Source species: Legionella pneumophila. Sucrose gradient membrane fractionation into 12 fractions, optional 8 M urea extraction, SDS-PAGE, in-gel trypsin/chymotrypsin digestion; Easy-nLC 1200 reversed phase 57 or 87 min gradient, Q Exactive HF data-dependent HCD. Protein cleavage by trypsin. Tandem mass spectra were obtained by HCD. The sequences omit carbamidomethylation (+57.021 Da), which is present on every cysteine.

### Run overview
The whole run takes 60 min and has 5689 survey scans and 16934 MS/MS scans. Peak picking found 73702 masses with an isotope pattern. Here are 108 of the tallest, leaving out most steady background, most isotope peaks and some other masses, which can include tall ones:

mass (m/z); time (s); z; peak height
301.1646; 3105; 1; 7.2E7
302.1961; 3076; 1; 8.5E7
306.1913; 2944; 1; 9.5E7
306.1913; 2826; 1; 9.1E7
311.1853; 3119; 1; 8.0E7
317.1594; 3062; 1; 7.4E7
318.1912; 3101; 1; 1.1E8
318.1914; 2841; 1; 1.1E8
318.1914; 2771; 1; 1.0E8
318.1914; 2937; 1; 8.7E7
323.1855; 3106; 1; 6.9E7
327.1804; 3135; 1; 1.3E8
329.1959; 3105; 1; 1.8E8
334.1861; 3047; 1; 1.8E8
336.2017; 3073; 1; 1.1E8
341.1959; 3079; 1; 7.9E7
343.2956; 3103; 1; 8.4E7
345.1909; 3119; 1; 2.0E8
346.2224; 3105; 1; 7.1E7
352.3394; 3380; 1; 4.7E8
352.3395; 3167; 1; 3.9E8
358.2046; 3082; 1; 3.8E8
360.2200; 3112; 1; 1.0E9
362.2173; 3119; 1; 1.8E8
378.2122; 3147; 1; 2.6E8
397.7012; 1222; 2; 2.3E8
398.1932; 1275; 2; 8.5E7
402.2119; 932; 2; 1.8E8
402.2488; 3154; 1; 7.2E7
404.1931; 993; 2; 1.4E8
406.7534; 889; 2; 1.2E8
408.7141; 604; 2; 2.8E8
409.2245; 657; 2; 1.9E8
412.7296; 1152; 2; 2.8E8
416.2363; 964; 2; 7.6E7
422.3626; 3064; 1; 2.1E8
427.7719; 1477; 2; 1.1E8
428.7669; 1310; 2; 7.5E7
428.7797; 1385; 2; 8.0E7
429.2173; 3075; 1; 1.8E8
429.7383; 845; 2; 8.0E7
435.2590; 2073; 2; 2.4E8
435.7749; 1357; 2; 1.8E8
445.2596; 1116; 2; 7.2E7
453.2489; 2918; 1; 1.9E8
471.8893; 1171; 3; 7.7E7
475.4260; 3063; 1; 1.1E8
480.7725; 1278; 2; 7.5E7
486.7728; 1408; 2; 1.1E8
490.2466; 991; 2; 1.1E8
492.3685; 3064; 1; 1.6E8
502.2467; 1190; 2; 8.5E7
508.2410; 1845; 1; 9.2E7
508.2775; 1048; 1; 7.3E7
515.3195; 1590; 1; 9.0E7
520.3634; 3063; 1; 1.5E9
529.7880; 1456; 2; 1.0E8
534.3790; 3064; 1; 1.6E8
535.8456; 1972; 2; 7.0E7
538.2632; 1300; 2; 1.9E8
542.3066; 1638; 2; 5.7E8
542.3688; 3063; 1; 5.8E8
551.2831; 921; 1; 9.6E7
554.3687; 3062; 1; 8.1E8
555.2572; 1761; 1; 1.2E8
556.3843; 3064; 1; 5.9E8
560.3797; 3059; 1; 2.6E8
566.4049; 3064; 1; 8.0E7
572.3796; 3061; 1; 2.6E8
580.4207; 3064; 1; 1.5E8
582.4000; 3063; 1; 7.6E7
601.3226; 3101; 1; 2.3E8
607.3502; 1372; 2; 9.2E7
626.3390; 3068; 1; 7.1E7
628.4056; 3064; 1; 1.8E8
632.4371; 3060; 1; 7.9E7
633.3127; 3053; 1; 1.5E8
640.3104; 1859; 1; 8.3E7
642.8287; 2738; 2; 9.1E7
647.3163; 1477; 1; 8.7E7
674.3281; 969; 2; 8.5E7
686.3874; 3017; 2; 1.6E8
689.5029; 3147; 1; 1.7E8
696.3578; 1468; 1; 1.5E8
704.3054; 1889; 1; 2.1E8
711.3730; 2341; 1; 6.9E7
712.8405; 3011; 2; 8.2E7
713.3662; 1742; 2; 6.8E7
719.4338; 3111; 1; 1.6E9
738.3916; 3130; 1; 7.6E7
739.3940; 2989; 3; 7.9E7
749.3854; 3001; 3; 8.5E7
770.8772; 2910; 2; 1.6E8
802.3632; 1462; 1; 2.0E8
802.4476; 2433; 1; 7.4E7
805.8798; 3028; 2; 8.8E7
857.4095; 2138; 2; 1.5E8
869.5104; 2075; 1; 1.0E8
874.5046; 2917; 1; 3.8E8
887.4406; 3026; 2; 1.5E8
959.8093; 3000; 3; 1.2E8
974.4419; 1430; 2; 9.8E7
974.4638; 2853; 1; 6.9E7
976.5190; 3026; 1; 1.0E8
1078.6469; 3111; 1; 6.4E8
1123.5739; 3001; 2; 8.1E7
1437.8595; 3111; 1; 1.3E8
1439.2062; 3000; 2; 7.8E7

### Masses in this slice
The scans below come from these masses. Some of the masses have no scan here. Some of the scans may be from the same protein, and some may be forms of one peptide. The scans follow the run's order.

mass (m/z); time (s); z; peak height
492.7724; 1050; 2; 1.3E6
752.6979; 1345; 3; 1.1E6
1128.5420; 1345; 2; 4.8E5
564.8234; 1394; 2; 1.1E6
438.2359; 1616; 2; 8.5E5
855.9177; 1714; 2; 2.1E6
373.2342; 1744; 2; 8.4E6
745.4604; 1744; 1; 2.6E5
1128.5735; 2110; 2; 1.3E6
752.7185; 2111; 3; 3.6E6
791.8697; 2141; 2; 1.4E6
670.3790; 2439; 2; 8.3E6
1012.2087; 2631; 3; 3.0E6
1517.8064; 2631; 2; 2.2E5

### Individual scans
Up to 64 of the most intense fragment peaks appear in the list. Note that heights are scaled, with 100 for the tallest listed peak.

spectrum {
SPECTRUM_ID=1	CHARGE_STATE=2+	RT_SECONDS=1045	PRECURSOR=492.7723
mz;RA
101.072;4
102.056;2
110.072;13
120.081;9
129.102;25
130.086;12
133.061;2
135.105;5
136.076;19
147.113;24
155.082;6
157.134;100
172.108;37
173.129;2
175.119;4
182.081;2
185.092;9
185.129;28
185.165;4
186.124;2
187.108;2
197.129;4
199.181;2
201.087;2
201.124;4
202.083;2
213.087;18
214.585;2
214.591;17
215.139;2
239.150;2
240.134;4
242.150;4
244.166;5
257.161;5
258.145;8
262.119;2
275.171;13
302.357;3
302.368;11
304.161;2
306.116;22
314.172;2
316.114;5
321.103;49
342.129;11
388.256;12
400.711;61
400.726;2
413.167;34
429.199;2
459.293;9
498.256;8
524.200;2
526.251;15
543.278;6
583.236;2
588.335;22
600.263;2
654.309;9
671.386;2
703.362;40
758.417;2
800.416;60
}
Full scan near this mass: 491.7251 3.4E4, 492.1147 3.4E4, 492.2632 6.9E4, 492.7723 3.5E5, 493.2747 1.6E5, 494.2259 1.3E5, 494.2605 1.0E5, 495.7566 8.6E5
ID: ALPDEAIQK
Assignment confidence: 99%
Alternative assignments: nothing close
Source protein: Protein BatD (JBJ86_04035, A0AAN5PF87)
Peak assignments:
* 101.072 = imm(Q)
* 102.056 = imm(E)
* 129.102 = y1-H2O
* 130.086 = y1-NH3
* 147.113 = y1
* 157.134 = a2
* 185.092 = internal PD-CO
* 185.129 = b2
* 201.087 = internal EA
* 213.087 = internal PD
* 242.150 = internal IQ
* 257.161 = y2-H2O
* 258.145 = y2-NH3
* 275.171 = y2
* 314.172 = internal EAI
* 316.114 = internal DEA
* 342.129 = internal PDE
* 388.256 = y3
* 400.711 = y7++
* 413.167 = internal PDEA
* 429.199 = internal DEAI
* 459.293 = y4
* 498.256 = a5
* 526.251 = b5
* 588.335 = y5
* 654.309 = internal PDEAIQ
* 703.362 = y6
* 800.416 = y7

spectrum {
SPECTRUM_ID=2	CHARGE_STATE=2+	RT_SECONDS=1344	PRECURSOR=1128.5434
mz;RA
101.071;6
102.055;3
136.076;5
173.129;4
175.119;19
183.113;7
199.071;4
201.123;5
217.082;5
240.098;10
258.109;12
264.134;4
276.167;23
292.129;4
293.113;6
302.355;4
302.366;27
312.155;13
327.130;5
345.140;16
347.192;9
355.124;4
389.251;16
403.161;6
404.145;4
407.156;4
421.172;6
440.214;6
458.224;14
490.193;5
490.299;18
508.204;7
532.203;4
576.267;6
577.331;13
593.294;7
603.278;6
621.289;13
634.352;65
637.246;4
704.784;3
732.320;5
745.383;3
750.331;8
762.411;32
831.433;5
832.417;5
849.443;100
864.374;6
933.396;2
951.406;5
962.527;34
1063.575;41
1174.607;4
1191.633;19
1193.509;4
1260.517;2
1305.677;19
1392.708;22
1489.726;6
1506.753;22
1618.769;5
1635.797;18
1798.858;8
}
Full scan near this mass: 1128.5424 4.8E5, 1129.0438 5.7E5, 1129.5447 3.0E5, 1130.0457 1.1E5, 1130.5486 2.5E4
ID: LSEQYENSNQTLSQGSTLTR
Assignment confidence: 99%
Alternative assignments: nothing close
Source protein: Protein BatD (JBJ86_04035, A0AAN5PF87)
Peak assignments:
* 101.071 = imm(Q)
* 102.055 = imm(E)
* 136.076 = imm(Y)
* 173.129 = a2
* 175.119 = y1
* 183.113 = b2-H2O
* 199.071 = internal SE-H2O
* 201.123 = b2
* 217.082 = internal SE
* 240.098 = internal EQ-H2O
* 258.109 = internal EQ
* 264.134 = internal QY-CO
* 276.167 = y2
* 292.129 = internal QY
* 293.113 = internal YE
* 312.155 = b3-H2O
* 327.130 = internal SEQ-H2O
* 345.140 = internal SEQ
* 389.251 = y3
* 403.161 = internal EQY-H2O
* 407.156 = internal YEN
* 421.172 = internal EQY
* 440.214 = b4-H2O
* 458.224 = b4
* 490.299 = y4
* 508.204 = internal SEQY
* 577.331 = y5
* 593.294 = a5
* 603.278 = b5-H2O
* 621.289 = b5
* 634.352 = y6
* 732.320 = b6-H2O
* 745.383 = y7-NH3
* 750.331 = b6
* 762.411 = y7
* 831.433 = y8-H2O
* 832.417 = y8-NH3
* 849.443 = y8
* 864.374 = b7
* 933.396 = b8-H2O
* 951.406 = b8
* 962.527 = y9
* 1063.575 = y10
* 1174.607 = y11-NH3
* 1191.633 = y11
* 1193.509 = b10
* 1305.677 = y12
* 1392.708 = y13
* 1489.726 = y14-NH3
* 1506.753 = y14
* 1618.769 = y15-NH3
* 1635.797 = y15
* 1798.858 = y16

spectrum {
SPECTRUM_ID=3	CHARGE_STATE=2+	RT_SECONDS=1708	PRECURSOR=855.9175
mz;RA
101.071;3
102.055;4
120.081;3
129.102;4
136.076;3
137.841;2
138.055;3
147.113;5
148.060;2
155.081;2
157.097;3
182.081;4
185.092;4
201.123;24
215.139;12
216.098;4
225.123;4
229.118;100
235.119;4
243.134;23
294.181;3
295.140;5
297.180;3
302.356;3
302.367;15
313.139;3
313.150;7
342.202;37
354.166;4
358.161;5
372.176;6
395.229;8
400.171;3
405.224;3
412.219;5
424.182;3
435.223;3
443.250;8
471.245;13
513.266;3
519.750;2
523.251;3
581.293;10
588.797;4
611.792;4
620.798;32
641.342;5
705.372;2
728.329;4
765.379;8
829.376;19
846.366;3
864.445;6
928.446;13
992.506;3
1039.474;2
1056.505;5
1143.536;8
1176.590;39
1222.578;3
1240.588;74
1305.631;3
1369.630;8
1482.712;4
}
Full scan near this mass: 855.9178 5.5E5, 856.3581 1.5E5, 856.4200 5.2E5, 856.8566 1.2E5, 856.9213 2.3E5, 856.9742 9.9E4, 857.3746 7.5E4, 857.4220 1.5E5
ID: VELEPSQVTM(ox)GETFK
Assignment confidence: 99%
Alternative assignments: nothing close
Source protein: Protein BatD (JBJ86_04035, A0AAN5PF87)
Peak assignments:
* 101.071 = imm(Q)
* 102.055 = imm(E)
* 120.081 = imm(F)
* 129.102 = y1-H2O
* 147.113 = y1
* 157.097 = internal PS-CO
* 185.092 = internal PS
* 201.123 = a2
* 215.139 = internal EL-CO
* 216.098 = internal SQ
* 225.123 = internal EL-H2O
* 229.118 = b2
* 243.134 = internal EL
* 294.181 = y2
* 295.140 = internal PSQ-H2O
* 313.150 = internal PSQ
* 342.202 = b3
* 354.166 = internal ELE-H2O
* 372.176 = internal ELE
* 395.229 = y3
* 412.219 = internal PSQV
* 443.250 = a4
* 471.245 = b4
* 513.266 = internal PSQVT
* 519.750 = y9-H2O++
* 581.293 = y5
* 588.797 = y11-CH4SO++
* 611.792 = y11-H2O++
* 620.798 = y11++
* 728.329 = y6
* 765.379 = b7-H2O
* 829.376 = y7
* 864.445 = b8-H2O
* 928.446 = y8
* 992.506 = y9-CH4SO
* 1039.474 = y9-NH3
* 1056.505 = y9
* 1143.536 = y10
* 1176.590 = y11-CH4SO
* 1222.578 = y11-H2O
* 1240.588 = y11
* 1305.631 = y12-CH4SO
* 1369.630 = y12
* 1482.712 = y13

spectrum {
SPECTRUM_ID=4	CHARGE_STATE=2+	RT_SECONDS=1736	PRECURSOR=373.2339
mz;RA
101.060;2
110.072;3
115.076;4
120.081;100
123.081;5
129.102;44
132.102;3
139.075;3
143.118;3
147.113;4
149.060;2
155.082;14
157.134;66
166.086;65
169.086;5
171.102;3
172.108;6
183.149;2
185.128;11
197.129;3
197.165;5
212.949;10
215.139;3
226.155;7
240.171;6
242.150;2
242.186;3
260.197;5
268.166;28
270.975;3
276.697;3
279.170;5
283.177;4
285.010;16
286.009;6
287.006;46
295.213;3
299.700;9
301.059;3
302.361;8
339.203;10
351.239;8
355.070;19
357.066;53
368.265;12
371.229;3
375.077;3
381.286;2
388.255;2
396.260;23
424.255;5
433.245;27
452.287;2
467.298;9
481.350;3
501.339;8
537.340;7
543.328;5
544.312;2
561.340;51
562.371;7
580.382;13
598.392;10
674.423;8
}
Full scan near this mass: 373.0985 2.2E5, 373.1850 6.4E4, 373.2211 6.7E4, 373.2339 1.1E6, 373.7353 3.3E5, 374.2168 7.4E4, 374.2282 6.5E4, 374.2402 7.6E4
ID: ALKPGIF
Assignment confidence: 98%
Alternative assignments: nothing close
Source protein: Protein BatD (JBJ86_04035, A0AAN5PF87)
Peak assignments:
* 120.081 = imm(F)
* 155.082 = internal PG
* 157.134 = a2
* 166.086 = y1
* 185.128 = b2
* 197.129 = b4-NH3++
* 226.155 = internal KP
* 242.186 = internal LK
* 268.166 = internal PGI
* 279.170 = y2
* 283.177 = internal KPG
* 295.213 = b3-H2O
* 396.260 = internal LKPG
* 433.245 = y4
* 467.298 = b5
* 544.312 = y5-NH3
* 561.340 = y5
* 562.371 = b6-H2O
* 580.382 = b6
* 674.423 = y6

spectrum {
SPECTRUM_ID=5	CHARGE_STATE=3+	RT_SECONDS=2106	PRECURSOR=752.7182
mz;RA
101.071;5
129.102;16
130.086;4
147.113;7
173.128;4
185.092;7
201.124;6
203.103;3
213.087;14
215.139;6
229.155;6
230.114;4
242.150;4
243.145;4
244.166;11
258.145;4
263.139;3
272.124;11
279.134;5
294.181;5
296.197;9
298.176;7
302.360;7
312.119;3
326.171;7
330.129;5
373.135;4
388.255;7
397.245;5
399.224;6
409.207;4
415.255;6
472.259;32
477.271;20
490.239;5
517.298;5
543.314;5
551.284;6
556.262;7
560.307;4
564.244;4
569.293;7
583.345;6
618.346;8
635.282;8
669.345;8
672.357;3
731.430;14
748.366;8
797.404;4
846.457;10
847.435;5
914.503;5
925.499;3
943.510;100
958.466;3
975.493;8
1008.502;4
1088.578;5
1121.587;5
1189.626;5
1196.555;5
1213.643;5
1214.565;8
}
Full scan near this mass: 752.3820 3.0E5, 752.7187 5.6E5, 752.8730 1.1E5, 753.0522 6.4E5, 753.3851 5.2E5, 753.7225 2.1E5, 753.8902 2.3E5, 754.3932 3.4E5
ID: LSITQEDQQGGGVPDLTELQK
Assignment confidence: 99%
Alternative assignments: nothing close
Source protein: Protein BatD (JBJ86_04035, A0AAN5PF87)
Peak assignments:
* 101.071 = imm(Q)
* 129.102 = y1-H2O
* 130.086 = y1-NH3
* 147.113 = y1
* 173.128 = a2
* 185.092 = internal PD-CO
* 201.124 = b2
* 213.087 = internal PD
* 215.139 = internal IT
* 230.114 = internal TQ
* 242.150 = internal LQ
* 258.145 = y2-NH3
* 296.197 = b3-H2O
* 326.171 = internal PDL
* 373.135 = internal QED
* 388.255 = y3
* 397.245 = b4-H2O
* 415.255 = b4
* 472.259 = y8++
* 517.298 = y4
* 543.314 = b5
* 556.262 = internal PDLTE
* 618.346 = y5
* 669.345 = internal PDLTEL
* 672.357 = b6
* 731.430 = y6
* 846.457 = y7
* 925.499 = y8-H2O
* 943.510 = y8
* 1196.555 = b12-H2O
* 1213.643 = y12
* 1214.565 = b12

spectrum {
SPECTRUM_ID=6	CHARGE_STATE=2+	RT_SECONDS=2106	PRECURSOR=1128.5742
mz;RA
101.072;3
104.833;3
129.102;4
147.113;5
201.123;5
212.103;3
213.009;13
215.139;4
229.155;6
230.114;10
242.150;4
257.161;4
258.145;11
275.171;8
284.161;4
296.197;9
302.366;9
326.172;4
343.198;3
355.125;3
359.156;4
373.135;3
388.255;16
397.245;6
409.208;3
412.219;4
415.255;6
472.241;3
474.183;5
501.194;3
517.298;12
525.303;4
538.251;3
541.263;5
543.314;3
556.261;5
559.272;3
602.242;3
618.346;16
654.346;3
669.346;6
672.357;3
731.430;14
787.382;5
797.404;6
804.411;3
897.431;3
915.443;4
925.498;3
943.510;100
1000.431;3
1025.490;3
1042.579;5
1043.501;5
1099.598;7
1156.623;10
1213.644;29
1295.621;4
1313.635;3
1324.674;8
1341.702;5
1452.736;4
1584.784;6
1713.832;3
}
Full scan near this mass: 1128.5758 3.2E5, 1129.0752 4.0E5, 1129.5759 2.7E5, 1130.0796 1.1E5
The same neutral mass as scan 5, in a different charge state and at about the same time. The peaks in common include scan 5's b6, y1, y3, y4, y5, y6, y8 and y12.
ID: LSITQEDQQGGGVPDLTELQK
Assignment confidence: 99%
Alternative assignments: nothing close
Source protein: Protein BatD (JBJ86_04035, A0AAN5PF87)
Peak assignments:
* 101.072 = imm(Q)
* 129.102 = y1-H2O
* 147.113 = y1
* 201.123 = b2
* 212.103 = internal TQ-H2O
* 215.139 = internal IT
* 230.114 = internal TQ
* 242.150 = internal LQ
* 257.161 = y2-H2O
* 258.145 = y2-NH3
* 275.171 = y2
* 296.197 = b3-H2O
* 326.172 = internal PDL
* 343.198 = internal ITQ
* 355.125 = internal QED-H2O
* 359.156 = internal TQE
* 373.135 = internal QED
* 388.255 = y3
* 397.245 = b4-H2O
* 415.255 = b4
* 472.241 = internal ITQE
* 474.183 = internal TQED
* 501.194 = internal QEDQ
* 517.298 = y4
* 525.303 = b5-H2O
* 543.314 = b5
* 556.261 = internal PDLTE
* 618.346 = y5
* 654.346 = b6-H2O
* 669.346 = internal PDLTEL
* 672.357 = b6
* 731.430 = y6
* 787.382 = b7
* 897.431 = b8-H2O
* 915.443 = b8
* 925.498 = y8-H2O
* 943.510 = y8
* 1025.490 = b9-H2O
* 1042.579 = y9
* 1043.501 = b9
* 1099.598 = y10
* 1156.623 = y11
* 1213.644 = y12
* 1295.621 = b13-H2O
* 1313.635 = b13
* 1324.674 = y13-NH3
* 1341.702 = y13
* 1452.736 = y14-NH3
* 1584.784 = y15
* 1713.832 = y16

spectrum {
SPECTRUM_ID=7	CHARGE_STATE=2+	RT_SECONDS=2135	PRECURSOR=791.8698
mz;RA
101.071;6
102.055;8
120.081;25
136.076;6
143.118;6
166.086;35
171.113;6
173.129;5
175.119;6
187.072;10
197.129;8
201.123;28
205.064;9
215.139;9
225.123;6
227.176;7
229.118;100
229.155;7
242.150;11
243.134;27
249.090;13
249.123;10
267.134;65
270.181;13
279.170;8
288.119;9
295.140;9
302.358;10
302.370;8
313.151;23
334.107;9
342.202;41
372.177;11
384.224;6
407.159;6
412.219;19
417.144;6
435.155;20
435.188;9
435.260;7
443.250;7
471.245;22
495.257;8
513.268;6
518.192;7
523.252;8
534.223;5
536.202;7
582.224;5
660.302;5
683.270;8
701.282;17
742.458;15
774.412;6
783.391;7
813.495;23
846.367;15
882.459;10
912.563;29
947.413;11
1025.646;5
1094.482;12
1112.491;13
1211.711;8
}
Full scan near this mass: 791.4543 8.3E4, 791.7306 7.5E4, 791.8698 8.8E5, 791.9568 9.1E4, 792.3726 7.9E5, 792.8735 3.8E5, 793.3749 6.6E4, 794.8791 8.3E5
Compared with scan 3, this peptide measures about 128.10 Da lighter. The peaks in common include that scan's b2, b3 and b4. Moved by the same mass: scan 3's y2 to 166.086 (y1 here), y3 to 267.134 (y2 here), y7 to 701.282 (y6 here), y11 to 1112.491 (y10 here).
ID: VELEPSQVTM(ox)GETF
Assignment confidence: 99%
Alternative assignments: nothing close
Source protein: Protein BatD (JBJ86_04035, A0AAN5PF87)
Peak assignments:
* 101.071 = imm(Q)
* 102.055 = imm(E)
* 120.081 = imm(F)
* 166.086 = y1
* 187.072 = internal GE
* 201.123 = a2
* 205.064 = internal M(ox)G
* 215.139 = internal EL-CO
* 225.123 = internal EL-H2O
* 229.118 = b2
* 243.134 = internal EL
* 249.090 = internal TM(ox)
* 249.123 = y2-H2O
* 267.134 = y2
* 288.119 = internal GET
* 295.140 = internal PSQ-H2O
* 313.151 = internal PSQ
* 334.107 = internal M(ox)GE
* 342.202 = b3
* 372.177 = internal ELE
* 412.219 = internal PSQV
* 435.155 = internal TM(ox)GE
* 435.188 = y4-H2O
* 443.250 = a4
* 471.245 = b4
* 513.268 = internal PSQVT
* 582.224 = y5-H2O
* 660.302 = internal PSQVTM(ox)
* 683.270 = y6-H2O
* 701.282 = y6
* 783.391 = b7
* 882.459 = b8
* 1094.482 = y10-H2O
* 1112.491 = y10

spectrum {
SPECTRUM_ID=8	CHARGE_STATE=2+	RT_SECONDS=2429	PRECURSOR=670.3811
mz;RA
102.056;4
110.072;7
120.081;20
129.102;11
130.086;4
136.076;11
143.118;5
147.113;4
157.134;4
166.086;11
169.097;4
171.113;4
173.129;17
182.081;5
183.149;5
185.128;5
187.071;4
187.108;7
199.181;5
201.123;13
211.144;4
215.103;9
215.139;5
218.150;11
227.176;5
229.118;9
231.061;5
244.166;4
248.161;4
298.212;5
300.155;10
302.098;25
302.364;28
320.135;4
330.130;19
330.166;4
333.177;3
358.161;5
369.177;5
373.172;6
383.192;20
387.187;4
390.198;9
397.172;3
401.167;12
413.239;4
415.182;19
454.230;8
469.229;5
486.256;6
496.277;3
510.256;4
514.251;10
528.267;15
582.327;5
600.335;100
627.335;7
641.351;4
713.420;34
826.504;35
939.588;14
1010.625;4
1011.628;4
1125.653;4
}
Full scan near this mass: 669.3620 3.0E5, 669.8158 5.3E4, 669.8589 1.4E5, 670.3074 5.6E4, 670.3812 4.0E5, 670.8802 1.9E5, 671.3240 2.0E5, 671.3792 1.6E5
ID: VDDALLIPLGDAK
Assignment confidence: 99%
Alternative assignments: nothing close
Source protein: Protein BatD (JBJ86_04035, A0AAN5PF87)
Peak assignments:
* 129.102 = y1-H2O
* 130.086 = y1-NH3
* 143.118 = internal LG-CO
* 147.113 = y1
* 157.134 = internal AL-CO
* 171.113 = internal LG
* 183.149 = internal IP-CO
* 185.128 = internal AL
* 187.071 = internal DA
* 187.108 = a2
* 199.181 = internal LL-CO
* 201.123 = y2-NH3
* 211.144 = internal IP
* 215.103 = b2
* 218.150 = y2
* 227.176 = internal LL
* 231.061 = internal DD
* 298.212 = internal ALL
* 300.155 = internal DAL
* 302.098 = internal DDA
* 330.130 = b3
* 333.177 = y3
* 373.172 = y4-NH3
* 383.192 = internal PLGD
* 390.198 = y4
* 401.167 = b4
* 413.239 = internal DALL
* 415.182 = internal DDAL
* 454.230 = internal PLGDA
* 486.256 = y5-NH3
* 514.251 = b5
* 582.327 = y6-H2O
* 600.335 = y6
* 627.335 = b6
* 713.420 = y7
* 826.504 = y8
* 939.588 = y9
* 1010.625 = y10
* 1011.628 = y10 isotope
* 1125.653 = y11

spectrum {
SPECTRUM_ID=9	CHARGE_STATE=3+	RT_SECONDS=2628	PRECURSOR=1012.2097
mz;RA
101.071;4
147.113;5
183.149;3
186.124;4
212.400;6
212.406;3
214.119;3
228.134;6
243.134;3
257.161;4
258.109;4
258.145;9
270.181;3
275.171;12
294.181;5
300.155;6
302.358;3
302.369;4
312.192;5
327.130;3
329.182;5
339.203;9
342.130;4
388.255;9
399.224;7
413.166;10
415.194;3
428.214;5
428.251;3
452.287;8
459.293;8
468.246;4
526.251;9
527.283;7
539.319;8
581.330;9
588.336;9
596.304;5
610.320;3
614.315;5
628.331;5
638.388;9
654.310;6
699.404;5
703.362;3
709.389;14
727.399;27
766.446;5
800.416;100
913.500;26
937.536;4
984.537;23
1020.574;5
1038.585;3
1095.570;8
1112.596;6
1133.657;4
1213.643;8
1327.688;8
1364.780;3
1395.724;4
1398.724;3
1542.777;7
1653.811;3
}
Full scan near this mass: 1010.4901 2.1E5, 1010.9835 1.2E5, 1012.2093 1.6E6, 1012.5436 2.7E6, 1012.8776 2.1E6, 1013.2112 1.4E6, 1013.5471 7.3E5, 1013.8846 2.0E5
Compared with scan 1, this peptide measures about 2050.08 Da heavier. The peaks in common include scan 1's y1, y2, y3, y4, y5, y6 and y7.
ID: VGLEQSLPITINVQGSANTQALPDEAIQK
Assignment confidence: 99%
Alternative assignments: nothing close
Source protein: Protein BatD (JBJ86_04035, A0AAN5PF87)
Peak assignments:
* 101.071 = imm(Q)
* 147.113 = y1
* 186.124 = internal NV-CO
* 214.119 = internal NV
* 228.134 = internal IN
* 243.134 = internal LE
* 257.161 = y2-H2O
* 258.109 = internal EQ
* 258.145 = y2-NH3
* 270.181 = b3
* 275.171 = y2
* 294.181 = internal PIT-H2O
* 300.155 = internal GLE
* 312.192 = internal PIT
* 329.182 = internal QSL
* 342.130 = internal PDE
* 388.255 = y3
* 399.224 = b4
* 413.166 = internal PDEA
* 415.194 = internal ANTQ
* 428.214 = internal GLEQ
* 428.251 = internal TINV
* 459.293 = y4
* 526.251 = internal PDEAI
* 527.283 = b5
* 539.319 = internal PITIN
* 588.336 = y5
* 596.304 = b6-H2O
* 614.315 = b6
* 638.388 = internal PITINV
* 654.310 = internal PDEAIQ
* 699.404 = a7
* 703.362 = y6
* 709.389 = b7-H2O
* 727.399 = b7
* 800.416 = y7
* 913.500 = y8
* 937.536 = b9
* 984.537 = y9
* 1020.574 = b10-H2O
* 1038.585 = b10
* 1095.570 = y10-NH3
* 1112.596 = y10
* 1133.657 = b11-H2O
* 1213.643 = y11
* 1327.688 = y12
* 1364.780 = b13
* 1398.724 = y13
* 1542.777 = y15
* 1653.811 = y16-NH3

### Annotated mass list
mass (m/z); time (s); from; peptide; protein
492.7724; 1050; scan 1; ALPDEAIQK; Protein BatD (A0AAN5PF87)
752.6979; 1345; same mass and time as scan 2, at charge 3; LSEQYENSNQTLSQGSTLTR; Protein BatD (A0AAN5PF87)
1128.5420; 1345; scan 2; LSEQYENSNQTLSQGSTLTR; Protein BatD (A0AAN5PF87)
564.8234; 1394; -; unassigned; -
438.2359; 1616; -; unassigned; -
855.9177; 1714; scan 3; VELEPSQVTM(ox)GETFK; Protein BatD (A0AAN5PF87)
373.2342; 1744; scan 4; ALKPGIF; Protein BatD (A0AAN5PF87)
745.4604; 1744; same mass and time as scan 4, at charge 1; ALKPGIF; Protein BatD (A0AAN5PF87)
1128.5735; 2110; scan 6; LSITQEDQQGGGVPDLTELQK; Protein BatD (A0AAN5PF87)
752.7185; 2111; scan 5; LSITQEDQQGGGVPDLTELQK; Protein BatD (A0AAN5PF87)
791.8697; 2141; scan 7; VELEPSQVTM(ox)GETF; Protein BatD (A0AAN5PF87)
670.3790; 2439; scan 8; VDDALLIPLGDAK; Protein BatD (A0AAN5PF87)
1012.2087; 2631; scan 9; VGLEQSLPITINVQGSANTQALPDEAIQK; Protein BatD (A0AAN5PF87)
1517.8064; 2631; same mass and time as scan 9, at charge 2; VGLEQSLPITINVQGSANTQALPDEAIQK; Protein BatD (A0AAN5PF87)

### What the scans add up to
- Scans 1, 2, 3, 4, 5, 6, 7, 8 and 9: 8 peptides of Protein BatD (JBJ86_04035, A0AAN5PF87). These scans cover residues 26-61, 93-99, 106-134, 176-188 and 266-285 of its 552 residues.